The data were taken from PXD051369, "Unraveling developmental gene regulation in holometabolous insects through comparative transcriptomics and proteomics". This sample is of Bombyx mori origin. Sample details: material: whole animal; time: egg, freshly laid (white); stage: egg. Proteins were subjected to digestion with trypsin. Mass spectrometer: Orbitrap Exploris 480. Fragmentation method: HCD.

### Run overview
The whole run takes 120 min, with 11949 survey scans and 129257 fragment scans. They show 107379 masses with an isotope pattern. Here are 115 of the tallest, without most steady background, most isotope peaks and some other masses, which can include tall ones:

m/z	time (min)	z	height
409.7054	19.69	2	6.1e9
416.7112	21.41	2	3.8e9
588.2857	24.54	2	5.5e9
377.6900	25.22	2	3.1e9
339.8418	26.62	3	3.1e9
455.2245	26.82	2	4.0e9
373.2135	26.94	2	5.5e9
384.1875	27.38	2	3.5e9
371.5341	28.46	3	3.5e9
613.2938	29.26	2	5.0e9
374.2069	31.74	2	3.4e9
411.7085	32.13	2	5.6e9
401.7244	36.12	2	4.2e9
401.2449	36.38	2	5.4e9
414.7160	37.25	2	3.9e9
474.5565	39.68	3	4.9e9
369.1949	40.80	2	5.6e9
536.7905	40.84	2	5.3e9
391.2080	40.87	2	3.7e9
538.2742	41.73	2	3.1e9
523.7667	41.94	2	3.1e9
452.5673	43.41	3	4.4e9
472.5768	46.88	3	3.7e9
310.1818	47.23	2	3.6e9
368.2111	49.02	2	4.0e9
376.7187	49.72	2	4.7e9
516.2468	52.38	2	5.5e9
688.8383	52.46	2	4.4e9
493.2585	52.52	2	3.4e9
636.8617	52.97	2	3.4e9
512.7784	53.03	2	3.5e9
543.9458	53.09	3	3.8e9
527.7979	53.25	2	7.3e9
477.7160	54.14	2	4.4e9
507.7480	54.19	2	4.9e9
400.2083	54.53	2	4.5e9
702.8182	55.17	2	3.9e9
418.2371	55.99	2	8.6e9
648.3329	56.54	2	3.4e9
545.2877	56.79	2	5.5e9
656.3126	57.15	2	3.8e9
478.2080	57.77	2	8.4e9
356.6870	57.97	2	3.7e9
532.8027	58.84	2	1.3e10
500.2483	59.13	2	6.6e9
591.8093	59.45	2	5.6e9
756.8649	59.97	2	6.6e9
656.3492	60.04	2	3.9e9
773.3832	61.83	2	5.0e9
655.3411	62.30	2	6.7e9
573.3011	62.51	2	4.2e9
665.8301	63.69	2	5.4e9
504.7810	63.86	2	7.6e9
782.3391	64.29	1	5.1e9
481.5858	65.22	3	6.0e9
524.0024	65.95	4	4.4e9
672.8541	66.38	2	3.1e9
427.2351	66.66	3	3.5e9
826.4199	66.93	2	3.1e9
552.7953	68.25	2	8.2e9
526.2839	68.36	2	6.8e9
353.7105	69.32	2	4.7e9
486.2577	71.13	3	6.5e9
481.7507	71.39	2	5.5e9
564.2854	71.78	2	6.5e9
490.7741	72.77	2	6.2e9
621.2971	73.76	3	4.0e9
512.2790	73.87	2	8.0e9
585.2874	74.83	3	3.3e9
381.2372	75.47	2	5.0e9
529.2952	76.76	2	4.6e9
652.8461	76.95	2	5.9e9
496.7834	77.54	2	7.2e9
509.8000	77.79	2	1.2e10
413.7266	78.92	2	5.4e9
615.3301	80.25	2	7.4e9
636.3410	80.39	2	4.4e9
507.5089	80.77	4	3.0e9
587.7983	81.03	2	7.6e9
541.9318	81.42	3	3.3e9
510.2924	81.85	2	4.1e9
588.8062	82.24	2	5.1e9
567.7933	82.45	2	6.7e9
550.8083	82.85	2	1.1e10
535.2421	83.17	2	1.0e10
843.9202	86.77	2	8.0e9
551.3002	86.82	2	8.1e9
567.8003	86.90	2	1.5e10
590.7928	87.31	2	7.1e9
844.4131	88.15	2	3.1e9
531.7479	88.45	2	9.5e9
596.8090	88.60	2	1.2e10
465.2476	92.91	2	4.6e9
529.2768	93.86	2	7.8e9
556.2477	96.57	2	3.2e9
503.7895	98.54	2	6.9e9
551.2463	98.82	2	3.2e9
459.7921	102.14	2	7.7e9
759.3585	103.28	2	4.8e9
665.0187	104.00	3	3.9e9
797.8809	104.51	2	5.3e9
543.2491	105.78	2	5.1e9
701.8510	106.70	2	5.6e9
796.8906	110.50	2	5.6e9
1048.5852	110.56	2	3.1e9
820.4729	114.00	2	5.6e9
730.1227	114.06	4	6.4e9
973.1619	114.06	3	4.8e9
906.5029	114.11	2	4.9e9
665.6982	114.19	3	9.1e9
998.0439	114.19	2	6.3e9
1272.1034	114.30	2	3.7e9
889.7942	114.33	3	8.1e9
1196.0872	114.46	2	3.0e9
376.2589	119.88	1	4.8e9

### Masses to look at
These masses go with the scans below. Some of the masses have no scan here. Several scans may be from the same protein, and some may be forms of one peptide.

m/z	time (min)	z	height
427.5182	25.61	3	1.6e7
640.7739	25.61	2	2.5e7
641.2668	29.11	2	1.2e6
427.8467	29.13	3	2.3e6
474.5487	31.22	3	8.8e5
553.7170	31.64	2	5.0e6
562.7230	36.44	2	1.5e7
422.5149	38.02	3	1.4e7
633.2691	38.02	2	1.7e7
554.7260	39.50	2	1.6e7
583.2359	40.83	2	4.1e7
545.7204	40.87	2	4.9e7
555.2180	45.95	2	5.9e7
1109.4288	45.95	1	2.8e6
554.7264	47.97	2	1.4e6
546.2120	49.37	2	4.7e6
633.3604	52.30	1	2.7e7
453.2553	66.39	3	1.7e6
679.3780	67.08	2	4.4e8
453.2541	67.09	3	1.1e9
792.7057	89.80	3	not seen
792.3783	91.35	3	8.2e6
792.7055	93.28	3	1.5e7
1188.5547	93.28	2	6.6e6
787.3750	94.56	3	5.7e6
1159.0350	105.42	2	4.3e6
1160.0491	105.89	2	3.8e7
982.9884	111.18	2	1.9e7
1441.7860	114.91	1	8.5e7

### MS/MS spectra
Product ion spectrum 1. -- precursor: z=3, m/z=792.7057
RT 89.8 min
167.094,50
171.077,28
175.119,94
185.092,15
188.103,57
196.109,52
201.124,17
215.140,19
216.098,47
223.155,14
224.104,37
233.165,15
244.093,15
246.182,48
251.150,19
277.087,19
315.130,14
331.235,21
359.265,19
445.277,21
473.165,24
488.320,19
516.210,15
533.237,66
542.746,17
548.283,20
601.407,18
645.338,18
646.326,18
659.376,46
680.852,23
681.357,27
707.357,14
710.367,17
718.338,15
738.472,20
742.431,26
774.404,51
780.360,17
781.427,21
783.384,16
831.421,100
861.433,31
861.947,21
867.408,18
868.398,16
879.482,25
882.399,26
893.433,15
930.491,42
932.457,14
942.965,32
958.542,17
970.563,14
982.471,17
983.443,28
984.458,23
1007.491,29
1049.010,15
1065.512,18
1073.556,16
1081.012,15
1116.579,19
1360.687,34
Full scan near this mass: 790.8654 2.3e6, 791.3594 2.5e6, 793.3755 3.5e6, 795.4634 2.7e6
Candidate: no peptide assigned

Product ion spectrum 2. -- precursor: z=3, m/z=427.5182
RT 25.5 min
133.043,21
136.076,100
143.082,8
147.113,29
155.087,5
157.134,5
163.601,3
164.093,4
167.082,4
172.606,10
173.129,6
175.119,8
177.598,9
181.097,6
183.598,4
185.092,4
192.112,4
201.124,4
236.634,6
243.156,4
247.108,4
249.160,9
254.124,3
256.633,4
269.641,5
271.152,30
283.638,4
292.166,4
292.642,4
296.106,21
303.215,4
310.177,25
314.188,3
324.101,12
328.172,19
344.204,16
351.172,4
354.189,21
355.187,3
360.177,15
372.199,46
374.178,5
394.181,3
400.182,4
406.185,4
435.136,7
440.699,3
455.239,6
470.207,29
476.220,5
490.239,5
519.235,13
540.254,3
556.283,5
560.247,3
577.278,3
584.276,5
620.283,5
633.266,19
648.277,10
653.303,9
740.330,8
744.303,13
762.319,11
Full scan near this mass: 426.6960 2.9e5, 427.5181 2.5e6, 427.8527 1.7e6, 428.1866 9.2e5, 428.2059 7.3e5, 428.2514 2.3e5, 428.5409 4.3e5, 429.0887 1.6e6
Candidate: RNTM[Oxidation]EYC[Carbamidomethyl]YK, 99%
Source protein: Low molecular mass lipoprotein PBMHP-12 (P09335) (or a close relative)
What each peak is: 136.076 is immonium Y | 372.199 is b(3) | 271.152 is b(2) | 470.207 is y(3) | 147.113 is y(1) | 310.177 is y(2) | 354.189 is b(3)-H2O | 296.106 is int YC[Carbamidomethyl]-CO | 133.043 is immonium C(cam) | 633.266 is y(4) | 344.204 is a(3) | 744.303 is y(5)-H2O | 519.235 is b(4) | 324.101 is int YC[Carbamidomethyl] | 762.319 is y(5) | 648.277 is b(5) | 177.598 is b(3)-H2O 2+ | 455.239 is b(4)-CH4SO | 620.283 is a(5) | 584.276 is b(5)-CH4SO | 243.156 is a(2) | 406.185 is precursor-CH4SO 3+ | 292.166 is y(2)-H2O | 254.124 is b(2)-NH3

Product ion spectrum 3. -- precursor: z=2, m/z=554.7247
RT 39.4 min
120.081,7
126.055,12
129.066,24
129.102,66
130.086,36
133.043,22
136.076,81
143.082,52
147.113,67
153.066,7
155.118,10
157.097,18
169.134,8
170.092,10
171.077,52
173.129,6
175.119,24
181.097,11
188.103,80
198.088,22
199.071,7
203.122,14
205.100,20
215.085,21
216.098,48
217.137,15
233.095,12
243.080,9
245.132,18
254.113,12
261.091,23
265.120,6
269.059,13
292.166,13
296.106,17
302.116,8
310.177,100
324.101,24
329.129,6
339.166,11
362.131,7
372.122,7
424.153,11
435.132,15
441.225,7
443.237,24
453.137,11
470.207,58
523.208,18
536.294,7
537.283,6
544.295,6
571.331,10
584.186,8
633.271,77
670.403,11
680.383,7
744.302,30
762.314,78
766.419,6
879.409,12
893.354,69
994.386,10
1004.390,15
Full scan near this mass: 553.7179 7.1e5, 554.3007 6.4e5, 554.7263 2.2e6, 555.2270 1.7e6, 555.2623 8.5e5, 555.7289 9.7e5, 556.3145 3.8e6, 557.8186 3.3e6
Against scan 2, this peptide measures about 172.10 Da lighter. Shared peaks include scan 2's y(1), y(2), y(3), y(4) and y(5).
Candidate: NTMEYC[Carbamidomethyl]YK, 99%
Source protein: Low molecular mass lipoprotein PBMHP-12 (P09335) (or a close relative)
What each peak is: 310.177 is y(2) | 136.076 is immonium Y | 188.103 is a(2) | 762.314 is y(5) | 633.271 is y(4) | 893.354 is y(6) | 147.113 is y(1) | 129.102 is y(1)-H2O | 470.207 is y(3) | 216.098 is b(2) | 130.086 is y(1)-NH3 | 744.302 is y(5)-H2O | 324.101 is int YC[Carbamidomethyl] | 261.091 is int ME | 133.043 is immonium C(cam) | 198.088 is b(2)-H2O | 215.085 is int TM-H2O | 205.100 is int TM-CO | 296.106 is int YC[Carbamidomethyl]-CO | 292.166 is y(2)-H2O | 233.095 is int TM | 424.153 is int MEY | 243.080 is int ME-H2O | 584.186 is int MEYC[Carbamidomethyl] | 199.071 is b(2)-NH3 | 329.129 is b(3)-H2O

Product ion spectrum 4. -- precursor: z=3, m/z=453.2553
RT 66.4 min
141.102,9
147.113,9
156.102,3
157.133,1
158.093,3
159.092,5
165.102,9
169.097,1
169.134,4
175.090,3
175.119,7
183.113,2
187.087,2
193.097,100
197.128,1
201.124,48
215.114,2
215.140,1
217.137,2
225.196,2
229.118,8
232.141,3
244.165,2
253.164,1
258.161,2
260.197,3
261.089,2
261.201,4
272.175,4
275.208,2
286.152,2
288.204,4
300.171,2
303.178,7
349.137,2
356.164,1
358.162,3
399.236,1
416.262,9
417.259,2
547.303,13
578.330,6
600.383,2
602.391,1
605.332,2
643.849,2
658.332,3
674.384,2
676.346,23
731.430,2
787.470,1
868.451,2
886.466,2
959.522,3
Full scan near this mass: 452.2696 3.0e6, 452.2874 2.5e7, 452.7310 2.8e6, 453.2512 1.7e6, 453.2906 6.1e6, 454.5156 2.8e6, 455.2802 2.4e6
Candidate: LWVGN[Deamidated]GQDIVKK, 55%
Source protein: Low molecular mass lipoprotein PBMHP-12 (P09335), if the peptide is right
What each peak is: 147.113 is y(1) | 159.092 is immonium W | 272.175 is a(2) | 959.522 is y(9) | 300.171 is b(2) | 275.208 is y(2) | 602.391 is y(5) | 787.470 is y(7) | 399.236 is b(3)

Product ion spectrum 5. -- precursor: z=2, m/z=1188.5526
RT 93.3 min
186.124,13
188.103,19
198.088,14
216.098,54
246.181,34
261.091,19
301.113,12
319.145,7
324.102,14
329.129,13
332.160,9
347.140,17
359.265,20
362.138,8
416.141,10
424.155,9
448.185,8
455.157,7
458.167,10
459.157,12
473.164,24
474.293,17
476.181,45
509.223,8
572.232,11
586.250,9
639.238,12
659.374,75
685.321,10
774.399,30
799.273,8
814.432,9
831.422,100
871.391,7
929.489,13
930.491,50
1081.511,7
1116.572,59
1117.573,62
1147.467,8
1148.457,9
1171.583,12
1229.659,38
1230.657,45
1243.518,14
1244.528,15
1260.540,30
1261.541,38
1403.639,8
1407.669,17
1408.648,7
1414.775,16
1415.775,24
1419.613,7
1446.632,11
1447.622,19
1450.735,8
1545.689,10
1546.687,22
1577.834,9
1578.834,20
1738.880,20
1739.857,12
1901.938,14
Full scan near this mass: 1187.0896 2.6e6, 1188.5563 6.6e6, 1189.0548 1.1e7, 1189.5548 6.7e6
Relative to scan 3, the neutral mass is about 1267.66 Da heavier. Shared peaks include that scan's b(2). Moved by the same mass: scan 3's y(1) to 1414.775 (y(12) here), y(2) to 1577.834 (y(13) here).
Candidate: NTMEYC[Carbamidomethyl]YK[Carboxymethyl]LWVGNGQDIVK, 75%
Source protein: Low molecular mass lipoprotein PBMHP-12 (P09335), if the peptide is right
What each peak is: 659.374 is y(6) | 216.098 is b(2) | 476.181 is b(4) | 1261.541 is b(9) | 246.181 is y(2) | 1415.775 is y(12) isotope | 1546.687 is b(11) | 359.265 is y(3) | 188.103 is a(2) | 1447.622 is b(10) | 474.293 is y(4) | 347.140 is b(3) | 1414.775 is y(12) | 1244.528 is b(9)-H2O isotope | 198.088 is b(2)-H2O | 1243.518 is b(9)-H2O | 329.129 is b(3)-H2O | 929.489 is y(9) | 301.113 is int GQD | 639.238 is b(5) | 459.157 is b(4)-NH3 | 458.167 is b(4)-H2O | 1148.457 is b(8) | 1577.834 is y(13) | 424.155 is int MEY | 799.273 is b(6) | 362.138 is int TME | 448.185 is a(4) | 319.145 is a(3) | 1419.613 is a(10)

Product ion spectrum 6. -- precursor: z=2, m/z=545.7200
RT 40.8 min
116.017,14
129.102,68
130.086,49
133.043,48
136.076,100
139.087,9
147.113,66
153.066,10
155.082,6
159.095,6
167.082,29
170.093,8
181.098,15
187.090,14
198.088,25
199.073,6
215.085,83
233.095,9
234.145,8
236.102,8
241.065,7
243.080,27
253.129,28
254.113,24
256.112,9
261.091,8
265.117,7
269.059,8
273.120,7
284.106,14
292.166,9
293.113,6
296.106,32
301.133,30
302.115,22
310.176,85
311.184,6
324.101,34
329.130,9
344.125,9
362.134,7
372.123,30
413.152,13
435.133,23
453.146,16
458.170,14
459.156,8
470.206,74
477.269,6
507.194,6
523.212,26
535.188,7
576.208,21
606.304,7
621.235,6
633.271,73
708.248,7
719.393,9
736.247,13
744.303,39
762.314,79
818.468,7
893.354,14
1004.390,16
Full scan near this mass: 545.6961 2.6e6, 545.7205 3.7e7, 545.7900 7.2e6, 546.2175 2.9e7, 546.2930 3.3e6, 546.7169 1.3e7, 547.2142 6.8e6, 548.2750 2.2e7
Against scan 3, the neutral mass is about 18.01 Da lighter. Recurring here: that scan's y(1), y(2), y(3), y(4), y(5) and y(6). Moved by the same mass: scan 3's b(2) to 198.088.
Candidate: NT[Dehydrated]MEYC[Carbamidomethyl]YK, 85%
Source protein: Low molecular mass lipoprotein PBMHP-12 (P09335) (or a close relative)
What each peak is: 136.076 is immonium Y | 310.176 is y(2) | 215.085 is int T[Dehydrated]M | 762.314 is y(5) | 470.206 is y(3) | 633.271 is y(4) | 129.102 is y(1)-H2O | 147.113 is y(1) | 130.086 is y(1)-NH3 | 133.043 is immonium C(cam) | 744.303 is y(5)-H2O | 324.101 is int YC[Carbamidomethyl] | 296.106 is int YC[Carbamidomethyl]-CO | 301.133 is a(3) | 243.080 is int ME-H2O | 198.088 is b(2) | 435.133 is int EYC[Carbamidomethyl]-H2O | 453.146 is int EYC[Carbamidomethyl] | 187.090 is int T[Dehydrated]M-CO | 893.354 is y(6) | 458.170 is b(4) | 344.125 is int T[Dehydrated]ME | 233.095 is int ME-CO | 329.130 is b(3) | 292.166 is y(2)-H2O | 261.091 is int ME | 170.093 is a(2) | 265.117 is int EY-CO | 621.235 is b(5) | 293.113 is int EY | 507.194 is int T[Dehydrated]MEY

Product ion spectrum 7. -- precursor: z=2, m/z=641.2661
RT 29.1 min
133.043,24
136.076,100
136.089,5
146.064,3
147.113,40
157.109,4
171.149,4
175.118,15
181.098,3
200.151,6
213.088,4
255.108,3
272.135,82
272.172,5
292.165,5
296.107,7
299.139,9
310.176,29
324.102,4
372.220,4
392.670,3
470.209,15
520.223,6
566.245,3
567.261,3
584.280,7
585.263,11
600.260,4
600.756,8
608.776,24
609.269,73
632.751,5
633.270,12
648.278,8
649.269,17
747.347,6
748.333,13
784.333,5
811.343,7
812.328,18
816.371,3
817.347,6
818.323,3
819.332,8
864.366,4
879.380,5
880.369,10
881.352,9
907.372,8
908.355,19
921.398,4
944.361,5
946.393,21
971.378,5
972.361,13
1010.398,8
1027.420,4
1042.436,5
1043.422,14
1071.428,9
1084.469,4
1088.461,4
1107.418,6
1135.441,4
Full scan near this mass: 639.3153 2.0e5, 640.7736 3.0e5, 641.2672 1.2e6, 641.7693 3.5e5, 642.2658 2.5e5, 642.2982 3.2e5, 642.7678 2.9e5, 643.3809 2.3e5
Against scan 2, the neutral mass is about 0.98 Da heavier. The peaks in common include scan 2's y(1), y(2), y(3) and y(4). Moved by the same mass: that scan's b(2) to 272.135, b(4) to 520.223, b(5) to 649.269.
Candidate: RN[Deamidated]TM[Oxidation]EYC[Carbamidomethyl]YK, 99%
Source protein: Low molecular mass lipoprotein PBMHP-12 (P09335) (or a close relative)
What each peak is: 136.076 is immonium Y | 272.135 is b(2) | 609.269 is precursor-CH4SO 2+ | 147.113 is y(1) | 310.176 is y(2) | 133.043 is immonium C(cam) | 908.355 is b(7)-CH4SO | 812.328 is b(6) | 649.269 is b(5) | 470.209 is y(3) | 972.361 is b(7) | 748.333 is b(6)-CH4SO | 633.270 is y(4) | 585.263 is b(5)-CH4SO | 1071.428 is b(8)-CH4SO | 1010.398 is y(7) | 296.107 is int YC[Carbamidomethyl]-CO | 520.223 is b(4) | 1107.418 is y(8)-H2O | 292.165 is y(2)-H2O | 784.333 is a(6) | 944.361 is a(7) | 632.751 is precursor-NH3 2+ | 324.102 is int YC[Carbamidomethyl] | 255.108 is b(2)-NH3

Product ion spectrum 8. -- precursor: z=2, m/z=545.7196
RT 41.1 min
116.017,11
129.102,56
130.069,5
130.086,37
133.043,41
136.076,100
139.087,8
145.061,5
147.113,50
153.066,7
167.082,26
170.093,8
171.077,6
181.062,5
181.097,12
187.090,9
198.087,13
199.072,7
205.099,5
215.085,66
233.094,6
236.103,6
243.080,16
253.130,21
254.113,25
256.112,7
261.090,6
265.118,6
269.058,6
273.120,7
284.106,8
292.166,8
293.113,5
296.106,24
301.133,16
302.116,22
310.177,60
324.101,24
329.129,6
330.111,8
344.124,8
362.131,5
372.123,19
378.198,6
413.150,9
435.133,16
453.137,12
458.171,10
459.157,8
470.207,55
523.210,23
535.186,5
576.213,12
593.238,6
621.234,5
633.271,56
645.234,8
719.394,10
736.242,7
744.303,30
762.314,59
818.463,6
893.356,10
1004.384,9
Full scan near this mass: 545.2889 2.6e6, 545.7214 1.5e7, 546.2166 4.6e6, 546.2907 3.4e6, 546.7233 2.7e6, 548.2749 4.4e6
Same precursor as scan 6 and at about the same time. The peaks in common include scan 6's b(4), b(5), y(1), y(2), y(3), y(4), y(5) and y(6).
Candidate: NT[Dehydrated]MEYC[Carbamidomethyl]YK, 85%
Source protein: Low molecular mass lipoprotein PBMHP-12 (P09335) (or a close relative)
What each peak is: 136.076 is immonium Y | 215.085 is int T[Dehydrated]M | 310.177 is y(2) | 762.314 is y(5) | 129.102 is y(1)-H2O | 633.271 is y(4) | 470.207 is y(3) | 147.113 is y(1) | 133.043 is immonium C(cam) | 130.086 is y(1)-NH3 | 744.303 is y(5)-H2O | 324.101 is int YC[Carbamidomethyl] | 296.106 is int YC[Carbamidomethyl]-CO | 301.133 is a(3) | 243.080 is int ME-H2O | 198.087 is b(2) | 458.171 is b(4) | 893.356 is y(6) | 187.090 is int T[Dehydrated]M-CO | 292.166 is y(2)-H2O | 170.093 is a(2) | 261.090 is int ME | 329.129 is b(3) | 593.238 is a(5) | 233.094 is int ME-CO | 265.118 is int EY-CO | 621.234 is b(5) | 293.113 is int EY | 181.062 is b(2)-NH3

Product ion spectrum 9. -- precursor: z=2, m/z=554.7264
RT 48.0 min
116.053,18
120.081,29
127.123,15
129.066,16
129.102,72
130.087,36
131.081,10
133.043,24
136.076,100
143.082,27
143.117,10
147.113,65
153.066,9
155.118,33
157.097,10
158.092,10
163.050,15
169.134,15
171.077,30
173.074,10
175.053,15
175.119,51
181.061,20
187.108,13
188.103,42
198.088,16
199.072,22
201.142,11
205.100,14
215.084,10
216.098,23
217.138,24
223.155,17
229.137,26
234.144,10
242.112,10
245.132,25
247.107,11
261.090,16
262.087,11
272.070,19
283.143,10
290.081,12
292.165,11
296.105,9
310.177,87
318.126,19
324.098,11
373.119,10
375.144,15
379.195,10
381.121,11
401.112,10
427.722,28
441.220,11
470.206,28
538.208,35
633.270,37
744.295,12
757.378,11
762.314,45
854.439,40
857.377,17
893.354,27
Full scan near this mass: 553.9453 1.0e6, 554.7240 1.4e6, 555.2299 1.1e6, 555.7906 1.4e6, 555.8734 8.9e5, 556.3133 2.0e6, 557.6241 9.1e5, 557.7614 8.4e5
The same precursor as scan 3, but 9 min later. Recurring here: that scan's b(2), y(1), y(2), y(3), y(4), y(5) and y(6).
Candidate: NTMEYC[Carbamidomethyl]YK, 99%
Source protein: Low molecular mass lipoprotein PBMHP-12 (P09335) (or a close relative)
What each peak is: 136.076 is immonium Y | 310.177 is y(2) | 129.102 is y(1)-H2O | 147.113 is y(1) | 762.314 is y(5) | 188.103 is a(2) | 633.270 is y(4) | 130.087 is y(1)-NH3 | 470.206 is y(3) | 893.354 is y(6) | 133.043 is immonium C(cam) | 216.098 is b(2) | 199.072 is b(2)-NH3 | 198.088 is b(2)-H2O | 292.165 is y(2)-H2O

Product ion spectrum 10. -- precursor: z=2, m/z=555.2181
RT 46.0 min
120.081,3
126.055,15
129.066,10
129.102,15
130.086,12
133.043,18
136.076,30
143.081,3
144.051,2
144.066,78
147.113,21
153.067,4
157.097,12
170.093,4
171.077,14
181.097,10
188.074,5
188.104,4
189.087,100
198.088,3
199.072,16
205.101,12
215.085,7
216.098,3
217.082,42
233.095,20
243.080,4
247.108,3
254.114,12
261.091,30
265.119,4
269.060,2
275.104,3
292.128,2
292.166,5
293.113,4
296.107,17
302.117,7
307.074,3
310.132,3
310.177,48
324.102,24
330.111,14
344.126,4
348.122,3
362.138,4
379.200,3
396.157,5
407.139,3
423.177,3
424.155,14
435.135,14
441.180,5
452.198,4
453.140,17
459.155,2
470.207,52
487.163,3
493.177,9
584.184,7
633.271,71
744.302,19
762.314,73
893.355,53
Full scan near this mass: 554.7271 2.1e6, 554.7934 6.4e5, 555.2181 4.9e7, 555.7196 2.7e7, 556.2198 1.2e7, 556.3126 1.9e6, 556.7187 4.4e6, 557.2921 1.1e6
Relative to scan 9, this peptide measures about 0.98 Da heavier. Recurring here: scan 9's y(1), y(2), y(3), y(4), y(5) and y(6). Shifted by that mass: scan 9's b(2) to 217.082.
Candidate: N[Deamidated]TMEYC[Carbamidomethyl]YK, 99%
Source protein: Low molecular mass lipoprotein PBMHP-12 (P09335) (or a close relative)
What each peak is: 189.087 is a(2) | 762.314 is y(5) | 633.271 is y(4) | 893.355 is y(6) | 470.207 is y(3) | 310.177 is y(2) | 217.082 is b(2) | 136.076 is immonium Y | 261.091 is int ME | 324.102 is int YC[Carbamidomethyl] | 147.113 is y(1) | 233.095 is int TM | 744.302 is y(5)-H2O | 133.043 is immonium C(cam) | 296.107 is int YC[Carbamidomethyl]-CO | 199.072 is b(2)-H2O | 129.102 is y(1)-H2O | 424.155 is int MEY | 330.111 is b(3)-H2O | 205.101 is int TM-CO | 130.086 is y(1)-NH3 | 584.184 is int MEYC[Carbamidomethyl] | 215.085 is int TM-H2O | 292.166 is y(2)-H2O | 362.138 is int TME | 265.119 is int EY-CO | 243.080 is int ME-H2O | 344.126 is int TME-H2O | 452.198 is y(3)-H2O | 293.113 is int EY | 275.104 is int EY-H2O | 348.122 is b(3) | 487.163 is int YC[Carbamidomethyl]Y | 459.155 is b(4)-H2O

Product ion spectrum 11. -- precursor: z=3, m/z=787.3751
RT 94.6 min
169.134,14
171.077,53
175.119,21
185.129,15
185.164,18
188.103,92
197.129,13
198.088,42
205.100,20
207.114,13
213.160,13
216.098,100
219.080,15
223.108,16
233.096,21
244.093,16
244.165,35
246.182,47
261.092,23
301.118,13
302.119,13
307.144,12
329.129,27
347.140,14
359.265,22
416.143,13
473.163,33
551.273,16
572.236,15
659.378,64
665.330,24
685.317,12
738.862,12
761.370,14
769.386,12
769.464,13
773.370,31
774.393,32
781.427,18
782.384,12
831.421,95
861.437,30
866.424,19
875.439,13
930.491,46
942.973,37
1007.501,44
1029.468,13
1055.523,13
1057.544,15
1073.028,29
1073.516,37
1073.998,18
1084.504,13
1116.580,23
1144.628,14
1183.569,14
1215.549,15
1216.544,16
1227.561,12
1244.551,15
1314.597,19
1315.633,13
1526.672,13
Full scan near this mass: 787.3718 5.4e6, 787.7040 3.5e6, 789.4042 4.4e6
Candidate: unknown

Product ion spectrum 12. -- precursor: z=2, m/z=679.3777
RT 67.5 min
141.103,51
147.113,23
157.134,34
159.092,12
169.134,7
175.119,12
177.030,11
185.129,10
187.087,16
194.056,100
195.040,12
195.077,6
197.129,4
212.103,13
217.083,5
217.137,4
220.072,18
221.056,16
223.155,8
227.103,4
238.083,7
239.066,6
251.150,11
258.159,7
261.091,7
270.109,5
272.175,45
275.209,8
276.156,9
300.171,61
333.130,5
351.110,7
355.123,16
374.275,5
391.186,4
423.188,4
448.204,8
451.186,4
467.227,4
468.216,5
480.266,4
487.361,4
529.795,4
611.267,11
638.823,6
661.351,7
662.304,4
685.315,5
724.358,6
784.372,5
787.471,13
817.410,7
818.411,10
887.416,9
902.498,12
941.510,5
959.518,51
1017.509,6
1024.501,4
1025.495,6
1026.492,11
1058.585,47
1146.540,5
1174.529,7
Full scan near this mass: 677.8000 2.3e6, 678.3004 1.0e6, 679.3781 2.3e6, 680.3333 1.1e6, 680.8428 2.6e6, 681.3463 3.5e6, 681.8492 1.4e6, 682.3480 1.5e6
Candidate: LWVGN[Deamidated]GQDIVKK, 99%
Source protein: Low molecular mass lipoprotein PBMHP-12 (P09335)
What each peak is: 300.171 is b(2) | 959.518 is y(9) | 1058.585 is y(10) | 272.175 is a(2) | 147.113 is y(1) | 787.471 is y(7) | 159.092 is immonium W | 902.498 is y(8) | 275.209 is y(2) | 374.275 is y(3) | 941.510 is y(9)-H2O | 480.266 is y(9) 2+ | 487.361 is y(4) | 529.795 is y(10) 2+

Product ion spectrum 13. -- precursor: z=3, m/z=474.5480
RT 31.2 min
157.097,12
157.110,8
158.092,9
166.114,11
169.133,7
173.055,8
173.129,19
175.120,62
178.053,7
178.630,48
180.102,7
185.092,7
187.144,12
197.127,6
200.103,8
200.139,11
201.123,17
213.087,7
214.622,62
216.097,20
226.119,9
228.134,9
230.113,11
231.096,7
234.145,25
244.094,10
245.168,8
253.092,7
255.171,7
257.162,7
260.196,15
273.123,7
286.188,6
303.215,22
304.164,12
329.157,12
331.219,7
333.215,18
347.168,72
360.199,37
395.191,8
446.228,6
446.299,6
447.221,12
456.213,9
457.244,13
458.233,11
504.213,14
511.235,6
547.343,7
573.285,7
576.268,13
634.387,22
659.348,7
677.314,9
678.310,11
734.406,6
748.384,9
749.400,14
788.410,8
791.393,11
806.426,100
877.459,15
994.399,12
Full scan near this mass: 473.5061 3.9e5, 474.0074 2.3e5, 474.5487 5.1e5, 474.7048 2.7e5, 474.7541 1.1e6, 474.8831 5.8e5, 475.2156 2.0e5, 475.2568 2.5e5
Candidate: unassigned

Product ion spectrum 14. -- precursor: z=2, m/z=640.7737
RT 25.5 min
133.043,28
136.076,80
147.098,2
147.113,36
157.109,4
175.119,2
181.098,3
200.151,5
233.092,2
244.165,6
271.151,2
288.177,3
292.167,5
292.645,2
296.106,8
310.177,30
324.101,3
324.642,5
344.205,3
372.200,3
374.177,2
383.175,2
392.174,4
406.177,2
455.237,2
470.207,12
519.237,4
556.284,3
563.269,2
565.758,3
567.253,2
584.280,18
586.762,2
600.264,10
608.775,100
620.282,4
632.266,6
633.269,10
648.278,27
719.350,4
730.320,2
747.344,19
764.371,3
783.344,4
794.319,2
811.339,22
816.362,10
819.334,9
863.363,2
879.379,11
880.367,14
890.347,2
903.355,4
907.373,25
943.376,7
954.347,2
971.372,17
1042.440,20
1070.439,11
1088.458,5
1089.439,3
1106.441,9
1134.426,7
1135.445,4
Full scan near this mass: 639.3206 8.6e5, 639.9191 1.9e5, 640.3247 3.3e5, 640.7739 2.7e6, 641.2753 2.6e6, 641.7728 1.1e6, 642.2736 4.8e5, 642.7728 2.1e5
Same neutral mass as scan 2, at another charge and at about the same time. Recurring here: that scan's b(2), b(3), b(4), b(5), y(1), y(2), y(3) and y(4).
Candidate: RNTM[Oxidation]EYC[Carbamidomethyl]YK, 99%
Source protein: Low molecular mass lipoprotein PBMHP-12 (P09335) (or a close relative)
What each peak is: 608.775 is precursor-CH4SO 2+ | 136.076 is immonium Y | 147.113 is y(1) | 310.177 is y(2) | 133.043 is immonium C(cam) | 648.278 is b(5) | 907.373 is b(7)-CH4SO | 811.339 is b(6) | 747.344 is b(6)-CH4SO | 584.280 is b(5)-CH4SO | 971.372 is b(7) | 470.207 is y(3) | 1070.439 is b(8)-CH4SO | 633.269 is y(4) | 1106.441 is a(8) | 296.106 is int YC[Carbamidomethyl]-CO | 943.376 is a(7) | 1134.426 is b(8) | 632.266 is precursor-NH3 2+ | 292.167 is y(2)-H2O | 324.642 is b(5) 2+ | 783.344 is a(6) | 519.237 is b(4) | 620.282 is a(5) | 324.101 is int YC[Carbamidomethyl] | 344.205 is a(3) | 372.200 is b(3) | 794.319 is b(6)-NH3 | 271.151 is b(2) | 455.237 is b(4)-CH4SO | 406.177 is b(6) 2+ | 954.347 is b(7)-NH3

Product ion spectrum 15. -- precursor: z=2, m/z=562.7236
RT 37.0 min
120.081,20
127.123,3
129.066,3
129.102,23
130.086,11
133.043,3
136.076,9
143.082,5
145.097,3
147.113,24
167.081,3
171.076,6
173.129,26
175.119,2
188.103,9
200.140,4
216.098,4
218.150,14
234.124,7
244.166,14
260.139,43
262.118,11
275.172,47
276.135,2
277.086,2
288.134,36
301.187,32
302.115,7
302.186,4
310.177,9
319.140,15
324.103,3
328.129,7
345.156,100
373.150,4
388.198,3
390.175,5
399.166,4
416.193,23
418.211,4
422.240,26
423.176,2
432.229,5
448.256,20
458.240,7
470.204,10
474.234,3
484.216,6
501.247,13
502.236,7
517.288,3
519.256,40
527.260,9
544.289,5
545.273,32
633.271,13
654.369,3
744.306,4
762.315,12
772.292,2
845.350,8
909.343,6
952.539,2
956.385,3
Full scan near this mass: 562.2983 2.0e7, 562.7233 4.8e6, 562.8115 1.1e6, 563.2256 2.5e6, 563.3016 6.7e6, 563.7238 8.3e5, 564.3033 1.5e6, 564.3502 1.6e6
Relative to scan 9, this peptide measures about 15.99 Da heavier. Recurring here: scan 9's b(2), y(1), y(2), y(3), y(4) and y(5). Shifted by that mass: scan 9's y(6) to 909.343.
Candidate: NTM[Oxidation]EYC[Carbamidomethyl]YK, 90%
Source protein: Low molecular mass lipoprotein PBMHP-12 (P09335) (or a close relative)
What each peak is: 147.113 is y(1) | 129.102 is y(1)-H2O | 633.271 is y(4) | 762.315 is y(5) | 130.086 is y(1)-NH3 | 470.204 is y(3) | 310.177 is y(2) | 136.076 is immonium Y | 188.103 is a(2) | 845.350 is y(6)-CH4SO | 909.343 is y(6) | 216.098 is b(2) | 373.150 is y(5)-NH3 2+ | 744.306 is y(5)-H2O | 133.043 is immonium C(cam)

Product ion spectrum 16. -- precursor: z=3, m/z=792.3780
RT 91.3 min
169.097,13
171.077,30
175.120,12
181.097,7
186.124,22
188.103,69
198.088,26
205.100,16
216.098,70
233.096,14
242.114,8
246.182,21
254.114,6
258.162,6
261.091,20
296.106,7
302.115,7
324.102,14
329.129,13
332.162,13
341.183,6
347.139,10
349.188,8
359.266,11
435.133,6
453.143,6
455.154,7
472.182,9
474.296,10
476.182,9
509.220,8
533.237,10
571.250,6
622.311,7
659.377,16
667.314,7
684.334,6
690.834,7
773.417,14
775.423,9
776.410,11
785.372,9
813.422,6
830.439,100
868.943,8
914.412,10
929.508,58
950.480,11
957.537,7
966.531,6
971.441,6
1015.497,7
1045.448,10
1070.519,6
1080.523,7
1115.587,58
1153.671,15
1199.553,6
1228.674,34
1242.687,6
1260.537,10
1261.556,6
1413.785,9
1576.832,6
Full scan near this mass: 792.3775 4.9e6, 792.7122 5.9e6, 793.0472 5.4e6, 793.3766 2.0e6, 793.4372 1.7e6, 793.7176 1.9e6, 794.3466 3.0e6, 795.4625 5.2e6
Candidate: NTMEYC[Carbamidomethyl]YK[Carbamidomethyl]LWVGNGQDIVK, 90%
Source protein: Low molecular mass lipoprotein PBMHP-12 (P09335)
What each peak is: 830.439 is y(8) | 216.098 is b(2) | 188.103 is a(2) | 1115.587 is y(10) | 929.508 is y(9) | 1228.674 is y(11) | 198.088 is b(2)-H2O | 246.182 is y(2) | 261.091 is int ME | 659.377 is y(6) | 205.100 is int TM-CO | 233.096 is int TM | 324.102 is int YC[Carbamidomethyl] | 773.417 is y(7) | 329.129 is b(3)-H2O | 359.266 is y(3) | 950.480 is y(15) 2+ | 347.139 is b(3) | 474.296 is y(4) | 1260.537 is b(9) | 476.182 is b(4) | 1413.785 is y(12) | 868.943 is y(14) 2+ | 509.220 is int C[Carbamidomethyl]YK[Carbamidomethyl] | 349.188 is int YK[Carbamidomethyl] | 296.106 is int YC[Carbamidomethyl]-CO | 1080.523 is y(17) 2+ | 435.133 is int EYC[Carbamidomethyl]-H2O | 813.422 is y(8)-NH3 | 453.143 is int EYC[Carbamidomethyl]

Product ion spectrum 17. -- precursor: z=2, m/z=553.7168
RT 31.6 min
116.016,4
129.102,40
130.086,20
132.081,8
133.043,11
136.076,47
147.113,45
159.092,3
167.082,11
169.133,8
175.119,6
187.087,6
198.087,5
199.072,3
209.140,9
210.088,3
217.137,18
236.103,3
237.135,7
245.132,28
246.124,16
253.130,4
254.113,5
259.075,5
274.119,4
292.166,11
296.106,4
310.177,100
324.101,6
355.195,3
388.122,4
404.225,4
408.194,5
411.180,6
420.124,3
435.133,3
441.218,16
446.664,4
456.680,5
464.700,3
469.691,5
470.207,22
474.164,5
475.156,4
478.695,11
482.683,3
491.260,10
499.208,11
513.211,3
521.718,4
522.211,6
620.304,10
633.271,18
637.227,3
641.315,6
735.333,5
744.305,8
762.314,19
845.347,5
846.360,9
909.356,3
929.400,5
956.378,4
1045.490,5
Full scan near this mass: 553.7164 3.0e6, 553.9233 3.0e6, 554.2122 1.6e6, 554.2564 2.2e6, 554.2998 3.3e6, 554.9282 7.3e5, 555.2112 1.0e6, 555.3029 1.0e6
Relative to scan 6, the neutral mass is about 15.99 Da heavier. Recurring here: scan 6's b(2), y(1), y(2), y(3), y(4) and y(5). Moved by the same mass: that scan's b(4) to 474.164, b(5) to 637.227, y(6) to 909.356.
Candidate: NT[Dehydrated]M[Oxidation]EYC[Carbamidomethyl]YK, 85%
Source protein: Low molecular mass lipoprotein PBMHP-12 (P09335) (or a close relative)
What each peak is: 310.177 is y(2) | 136.076 is immonium Y | 147.113 is y(1) | 129.102 is y(1)-H2O | 470.207 is y(3) | 130.086 is y(1)-NH3 | 762.314 is y(5) | 633.271 is y(4) | 133.043 is immonium C(cam) | 292.166 is y(2)-H2O | 744.305 is y(5)-H2O | 324.101 is int YC[Carbamidomethyl] | 845.347 is y(6)-CH4SO | 474.164 is b(4) | 198.087 is b(2) | 446.664 is y(6)-NH3 2+ | 296.106 is int YC[Carbamidomethyl]-CO | 521.718 is precursor-CH4SO 2+ | 637.227 is b(5) | 909.356 is y(6)

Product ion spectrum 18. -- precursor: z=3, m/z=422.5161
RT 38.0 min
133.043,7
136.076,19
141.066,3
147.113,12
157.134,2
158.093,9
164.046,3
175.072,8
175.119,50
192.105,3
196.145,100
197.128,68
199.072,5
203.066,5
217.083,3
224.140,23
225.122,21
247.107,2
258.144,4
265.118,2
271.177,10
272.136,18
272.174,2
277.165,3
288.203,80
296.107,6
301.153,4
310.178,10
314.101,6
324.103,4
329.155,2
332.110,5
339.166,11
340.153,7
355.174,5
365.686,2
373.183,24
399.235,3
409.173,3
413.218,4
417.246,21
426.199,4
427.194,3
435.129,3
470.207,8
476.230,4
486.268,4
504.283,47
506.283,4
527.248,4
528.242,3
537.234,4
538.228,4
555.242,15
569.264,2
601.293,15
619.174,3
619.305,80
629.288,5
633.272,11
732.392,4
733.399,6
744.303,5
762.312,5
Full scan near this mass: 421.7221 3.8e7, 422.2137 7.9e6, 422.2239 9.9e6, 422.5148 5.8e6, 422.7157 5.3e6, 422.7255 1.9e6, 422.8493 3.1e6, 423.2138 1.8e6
Relative to scan 7, the neutral mass is about 15.99 Da lighter. Shared peaks include that scan's b(2), y(1), y(2) and y(3). Moved by the same mass: scan 7's b(5) to 633.272.
Candidate: RN[Deamidated]TMEYC[Carbamidomethyl]YK, 85%
Source protein: Low molecular mass lipoprotein PBMHP-12 (P09335) (or a close relative)
What each peak is: 373.183 is b(3) | 136.076 is immonium Y | 272.136 is b(2) | 147.113 is y(1) | 633.272 is b(5) | 310.178 is y(2) | 470.207 is y(3) | 133.043 is immonium C(cam) | 355.174 is b(3)-H2O | 762.312 is y(5) | 744.303 is y(5)-H2O

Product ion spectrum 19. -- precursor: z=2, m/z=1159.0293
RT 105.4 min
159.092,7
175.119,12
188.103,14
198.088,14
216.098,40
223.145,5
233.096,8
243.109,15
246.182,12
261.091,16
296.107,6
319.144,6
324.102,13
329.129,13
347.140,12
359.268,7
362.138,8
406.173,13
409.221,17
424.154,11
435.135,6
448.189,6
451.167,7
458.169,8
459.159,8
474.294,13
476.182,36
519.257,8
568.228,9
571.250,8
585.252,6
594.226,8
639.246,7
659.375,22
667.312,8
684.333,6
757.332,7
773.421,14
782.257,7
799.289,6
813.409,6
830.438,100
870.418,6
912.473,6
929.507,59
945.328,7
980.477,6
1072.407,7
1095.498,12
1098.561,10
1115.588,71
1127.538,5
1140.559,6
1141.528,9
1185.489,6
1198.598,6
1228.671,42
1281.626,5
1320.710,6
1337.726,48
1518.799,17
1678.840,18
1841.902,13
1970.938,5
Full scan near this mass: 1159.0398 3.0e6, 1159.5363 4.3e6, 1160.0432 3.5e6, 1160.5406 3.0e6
Candidate: not identified

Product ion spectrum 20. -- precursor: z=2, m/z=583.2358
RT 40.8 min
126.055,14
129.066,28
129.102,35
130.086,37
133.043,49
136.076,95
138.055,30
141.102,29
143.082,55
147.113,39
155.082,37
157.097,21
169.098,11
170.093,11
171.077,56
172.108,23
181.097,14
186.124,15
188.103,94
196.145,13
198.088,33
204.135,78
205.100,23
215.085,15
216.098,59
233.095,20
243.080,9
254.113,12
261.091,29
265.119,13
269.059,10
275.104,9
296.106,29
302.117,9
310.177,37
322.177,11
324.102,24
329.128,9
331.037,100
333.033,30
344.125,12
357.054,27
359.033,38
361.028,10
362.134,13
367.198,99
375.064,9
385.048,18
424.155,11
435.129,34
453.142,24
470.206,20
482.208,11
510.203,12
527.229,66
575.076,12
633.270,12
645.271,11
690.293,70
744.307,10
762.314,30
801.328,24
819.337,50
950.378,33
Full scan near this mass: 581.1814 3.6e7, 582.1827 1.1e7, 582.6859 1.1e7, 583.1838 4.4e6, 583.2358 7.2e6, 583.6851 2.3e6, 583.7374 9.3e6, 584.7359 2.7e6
Candidate: NTMEYC[Carbamidomethyl]YK[Carbamidomethyl], 50%; else NTME[Carbamidomethyl]YC[Carbamidomethyl]YK, 10%
The peaks do not settle the modification site.
Source protein: Low molecular mass lipoprotein PBMHP-12 (P09335) (or a close relative), if the peptide is right
What each peak is for the first candidate: 367.198 is y(2) | 136.076 is immonium Y | 188.103 is a(2) | 204.135 is y(1) | 690.293 is y(4) | 527.229 is y(3) | 216.098 is b(2) | 819.337 is y(5) | 133.043 is immonium C(cam) | 950.378 is y(6) | 198.088 is b(2)-H2O | 801.328 is y(5)-H2O | 453.142 is int EYC[Carbamidomethyl] | 186.124 is y(1)-H2O | 510.203 is y(3)-NH3 | 424.155 is int MEY | 329.128 is b(3)-H2O

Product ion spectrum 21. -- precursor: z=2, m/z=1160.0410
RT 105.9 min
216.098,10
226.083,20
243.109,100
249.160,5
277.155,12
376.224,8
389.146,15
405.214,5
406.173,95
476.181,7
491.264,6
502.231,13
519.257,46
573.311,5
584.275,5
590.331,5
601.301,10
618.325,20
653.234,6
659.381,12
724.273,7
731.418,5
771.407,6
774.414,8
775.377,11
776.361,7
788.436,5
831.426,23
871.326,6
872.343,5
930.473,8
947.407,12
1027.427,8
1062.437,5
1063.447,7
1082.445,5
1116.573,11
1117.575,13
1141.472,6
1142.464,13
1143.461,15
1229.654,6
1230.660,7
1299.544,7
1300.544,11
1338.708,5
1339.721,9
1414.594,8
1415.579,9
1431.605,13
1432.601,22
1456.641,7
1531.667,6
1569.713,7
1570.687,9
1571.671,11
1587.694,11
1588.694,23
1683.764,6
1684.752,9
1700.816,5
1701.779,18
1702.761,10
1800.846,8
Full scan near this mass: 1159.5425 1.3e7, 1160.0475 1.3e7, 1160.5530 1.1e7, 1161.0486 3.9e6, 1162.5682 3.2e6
Candidate: NTMEYC[Carbamidomethyl]YKLWVGN[Deamidated]GQDIVK, 45%
Source protein: Low molecular mass lipoprotein PBMHP-12 (P09335), if the peptide is right
What each peak is: 831.426 is y(8) | 1117.575 is y(10) isotope | 659.381 is y(6) | 1116.573 is y(10) | 216.098 is b(2) | 1339.721 is y(12)-H2O | 930.473 is y(9) | 774.414 is y(7) | 476.181 is b(4) | 1230.660 is y(11) isotope | 1229.654 is y(11)

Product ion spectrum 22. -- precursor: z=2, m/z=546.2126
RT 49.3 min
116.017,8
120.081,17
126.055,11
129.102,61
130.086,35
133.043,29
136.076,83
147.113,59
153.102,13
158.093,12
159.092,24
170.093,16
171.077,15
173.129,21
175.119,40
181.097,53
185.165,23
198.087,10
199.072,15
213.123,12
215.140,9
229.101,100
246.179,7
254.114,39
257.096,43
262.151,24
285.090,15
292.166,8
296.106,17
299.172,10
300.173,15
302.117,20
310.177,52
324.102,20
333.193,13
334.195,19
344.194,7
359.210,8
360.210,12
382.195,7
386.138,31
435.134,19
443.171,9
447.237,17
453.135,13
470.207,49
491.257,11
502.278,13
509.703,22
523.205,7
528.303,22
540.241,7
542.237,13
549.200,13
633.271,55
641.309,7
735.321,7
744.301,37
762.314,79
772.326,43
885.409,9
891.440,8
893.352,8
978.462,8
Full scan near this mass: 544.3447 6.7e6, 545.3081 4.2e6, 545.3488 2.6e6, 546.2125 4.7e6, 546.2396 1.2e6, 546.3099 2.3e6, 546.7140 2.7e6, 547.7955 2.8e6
Compared with scan 3, this peptide measures about 17.02 Da lighter. Recurring here: that scan's y(1), y(2), y(3), y(4), y(5) and y(6). Moved by the same mass: that scan's b(2) to 199.072.
Candidate: N[Ammonia-loss]TMEYC[Carbamidomethyl]YK, 75%
Source protein: Low molecular mass lipoprotein PBMHP-12 (P09335) (or a close relative), if the peptide is right
What each peak is: 136.076 is immonium Y | 762.314 is y(5) | 129.102 is y(1)-H2O | 147.113 is y(1) | 633.271 is y(4) | 310.177 is y(2) | 470.207 is y(3) | 744.301 is y(5)-H2O | 130.086 is y(1)-NH3 | 133.043 is immonium C(cam) | 302.117 is a(3) | 171.077 is a(2) | 199.072 is b(2) | 893.352 is y(6) | 292.166 is y(2)-H2O

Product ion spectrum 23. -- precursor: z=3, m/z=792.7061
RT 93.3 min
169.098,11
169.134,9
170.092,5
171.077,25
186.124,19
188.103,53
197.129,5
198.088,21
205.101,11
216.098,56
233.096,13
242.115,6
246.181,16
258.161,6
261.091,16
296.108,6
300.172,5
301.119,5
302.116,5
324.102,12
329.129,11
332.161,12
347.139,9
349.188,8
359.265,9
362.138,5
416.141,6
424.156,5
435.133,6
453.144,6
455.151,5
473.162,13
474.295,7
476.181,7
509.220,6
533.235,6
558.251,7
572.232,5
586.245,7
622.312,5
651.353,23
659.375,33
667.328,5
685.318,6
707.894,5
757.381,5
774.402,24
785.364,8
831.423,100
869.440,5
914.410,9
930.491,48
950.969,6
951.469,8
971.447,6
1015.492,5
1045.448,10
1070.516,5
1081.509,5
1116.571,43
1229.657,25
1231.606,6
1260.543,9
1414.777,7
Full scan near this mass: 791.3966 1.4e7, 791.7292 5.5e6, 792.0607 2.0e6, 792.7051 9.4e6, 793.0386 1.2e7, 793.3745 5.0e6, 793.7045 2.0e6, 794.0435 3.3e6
Against scan 16, this peptide measures about 0.98 Da heavier. Shared peaks include scan 16's b(2), b(3), b(4), y(2), y(3), y(4) and y(6). Shifted by that mass, divided by the ion's charge: scan 16's y(12) to 1414.777, y(14) 2+ to 869.440, y(15) 2+ to 950.969.
Candidate: NTMEYC[Carbamidomethyl]YK[Carboxymethyl]LWVGNGQDIVK, 60%
Source protein: Low molecular mass lipoprotein PBMHP-12 (P09335), if the peptide is right
What each peak is: 216.098 is b(2) | 188.103 is a(2) | 659.375 is y(6) | 198.088 is b(2)-H2O | 246.181 is y(2) | 329.129 is b(3)-H2O | 347.139 is b(3) | 359.265 is y(3) | 951.469 is y(15) 2+ isotope | 476.181 is b(4) | 474.295 is y(4) | 1414.777 is y(12) | 453.144 is int EYC[Carbamidomethyl] | 950.969 is y(15) 2+ | 435.133 is int EYC[Carbamidomethyl]-H2O | 362.138 is int TME | 424.156 is int MEY | 869.440 is y(14) 2+ | 707.894 is y(12) 2+ | 1015.492 is y(16) 2+

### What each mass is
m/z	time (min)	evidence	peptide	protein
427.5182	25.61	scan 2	RNTM[Oxidation]EYC[Carbamidomethyl]YK	Low molecular mass lipoprotein PBMHP-12 (P09335) (or a close relative)
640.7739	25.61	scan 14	RNTM[Oxidation]EYC[Carbamidomethyl]YK	Low molecular mass lipoprotein PBMHP-12 (P09335) (or a close relative)
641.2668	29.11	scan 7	RN[Deamidated]TM[Oxidation]EYC[Carbamidomethyl]YK	Low molecular mass lipoprotein PBMHP-12 (P09335) (or a close relative)
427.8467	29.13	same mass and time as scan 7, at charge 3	RN[Deamidated]TM[Oxidation]EYC[Carbamidomethyl]YK	Low molecular mass lipoprotein PBMHP-12 (P09335) (or a close relative)
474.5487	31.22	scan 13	unlabelled	-
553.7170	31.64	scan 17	NT[Dehydrated]M[Oxidation]EYC[Carbamidomethyl]YK	Low molecular mass lipoprotein PBMHP-12 (P09335) (or a close relative)
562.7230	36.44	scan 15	NTM[Oxidation]EYC[Carbamidomethyl]YK	Low molecular mass lipoprotein PBMHP-12 (P09335) (or a close relative)
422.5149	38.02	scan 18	RN[Deamidated]TMEYC[Carbamidomethyl]YK	Low molecular mass lipoprotein PBMHP-12 (P09335) (or a close relative)
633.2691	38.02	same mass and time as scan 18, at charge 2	RN[Deamidated]TMEYC[Carbamidomethyl]YK	Low molecular mass lipoprotein PBMHP-12 (P09335) (or a close relative)
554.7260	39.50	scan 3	NTMEYC[Carbamidomethyl]YK	Low molecular mass lipoprotein PBMHP-12 (P09335) (or a close relative)
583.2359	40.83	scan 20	NTMEYC[Carbamidomethyl]YK[Carbamidomethyl] (only a guess)	Low molecular mass lipoprotein PBMHP-12 (P09335) (or a close relative), if the peptide is right
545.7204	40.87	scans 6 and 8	NT[Dehydrated]MEYC[Carbamidomethyl]YK	Low molecular mass lipoprotein PBMHP-12 (P09335) (or a close relative)
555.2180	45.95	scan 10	N[Deamidated]TMEYC[Carbamidomethyl]YK	Low molecular mass lipoprotein PBMHP-12 (P09335) (or a close relative)
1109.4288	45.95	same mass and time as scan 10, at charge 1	N[Deamidated]TMEYC[Carbamidomethyl]YK	Low molecular mass lipoprotein PBMHP-12 (P09335) (or a close relative)
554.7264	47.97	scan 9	NTMEYC[Carbamidomethyl]YK	Low molecular mass lipoprotein PBMHP-12 (P09335) (or a close relative)
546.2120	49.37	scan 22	N[Ammonia-loss]TMEYC[Carbamidomethyl]YK (uncertain)	Low molecular mass lipoprotein PBMHP-12 (P09335) (or a close relative), if the peptide is right
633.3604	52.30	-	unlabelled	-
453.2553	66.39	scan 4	LWVGN[Deamidated]GQDIVKK (uncertain)	Low molecular mass lipoprotein PBMHP-12 (P09335), if the peptide is right
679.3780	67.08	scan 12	LWVGN[Deamidated]GQDIVKK	Low molecular mass lipoprotein PBMHP-12 (P09335)
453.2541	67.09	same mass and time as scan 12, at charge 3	LWVGN[Deamidated]GQDIVKK	Low molecular mass lipoprotein PBMHP-12 (P09335)
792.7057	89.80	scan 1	unlabelled	-
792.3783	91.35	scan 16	NTMEYC[Carbamidomethyl]YK[Carbamidomethyl]LWVGNGQDIVK	Low molecular mass lipoprotein PBMHP-12 (P09335)
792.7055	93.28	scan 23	NTMEYC[Carbamidomethyl]YK[Carboxymethyl]LWVGNGQDIVK (uncertain)	Low molecular mass lipoprotein PBMHP-12 (P09335), if the peptide is right
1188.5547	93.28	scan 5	NTMEYC[Carbamidomethyl]YK[Carboxymethyl]LWVGNGQDIVK (uncertain)	Low molecular mass lipoprotein PBMHP-12 (P09335), if the peptide is right
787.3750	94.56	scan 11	unlabelled	-
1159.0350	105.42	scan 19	unlabelled	-
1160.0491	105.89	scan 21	NTMEYC[Carbamidomethyl]YKLWVGN[Deamidated]GQDIVK (only a guess)	Low molecular mass lipoprotein PBMHP-12 (P09335), if the peptide is right
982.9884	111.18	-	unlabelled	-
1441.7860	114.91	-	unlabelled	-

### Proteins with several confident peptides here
- Scans 2, 3, 6, 7, 8, 9, 10, 12, 14, 15, 16, 17 and 18: 4 peptides of Low molecular mass lipoprotein PBMHP-12 (P09335). These scans cover residues 78-98 of its 264 residues. 2 of the peptides could also come from a close relative. Scans 4, 5, 20, 21, 22 and 23 may belong here too.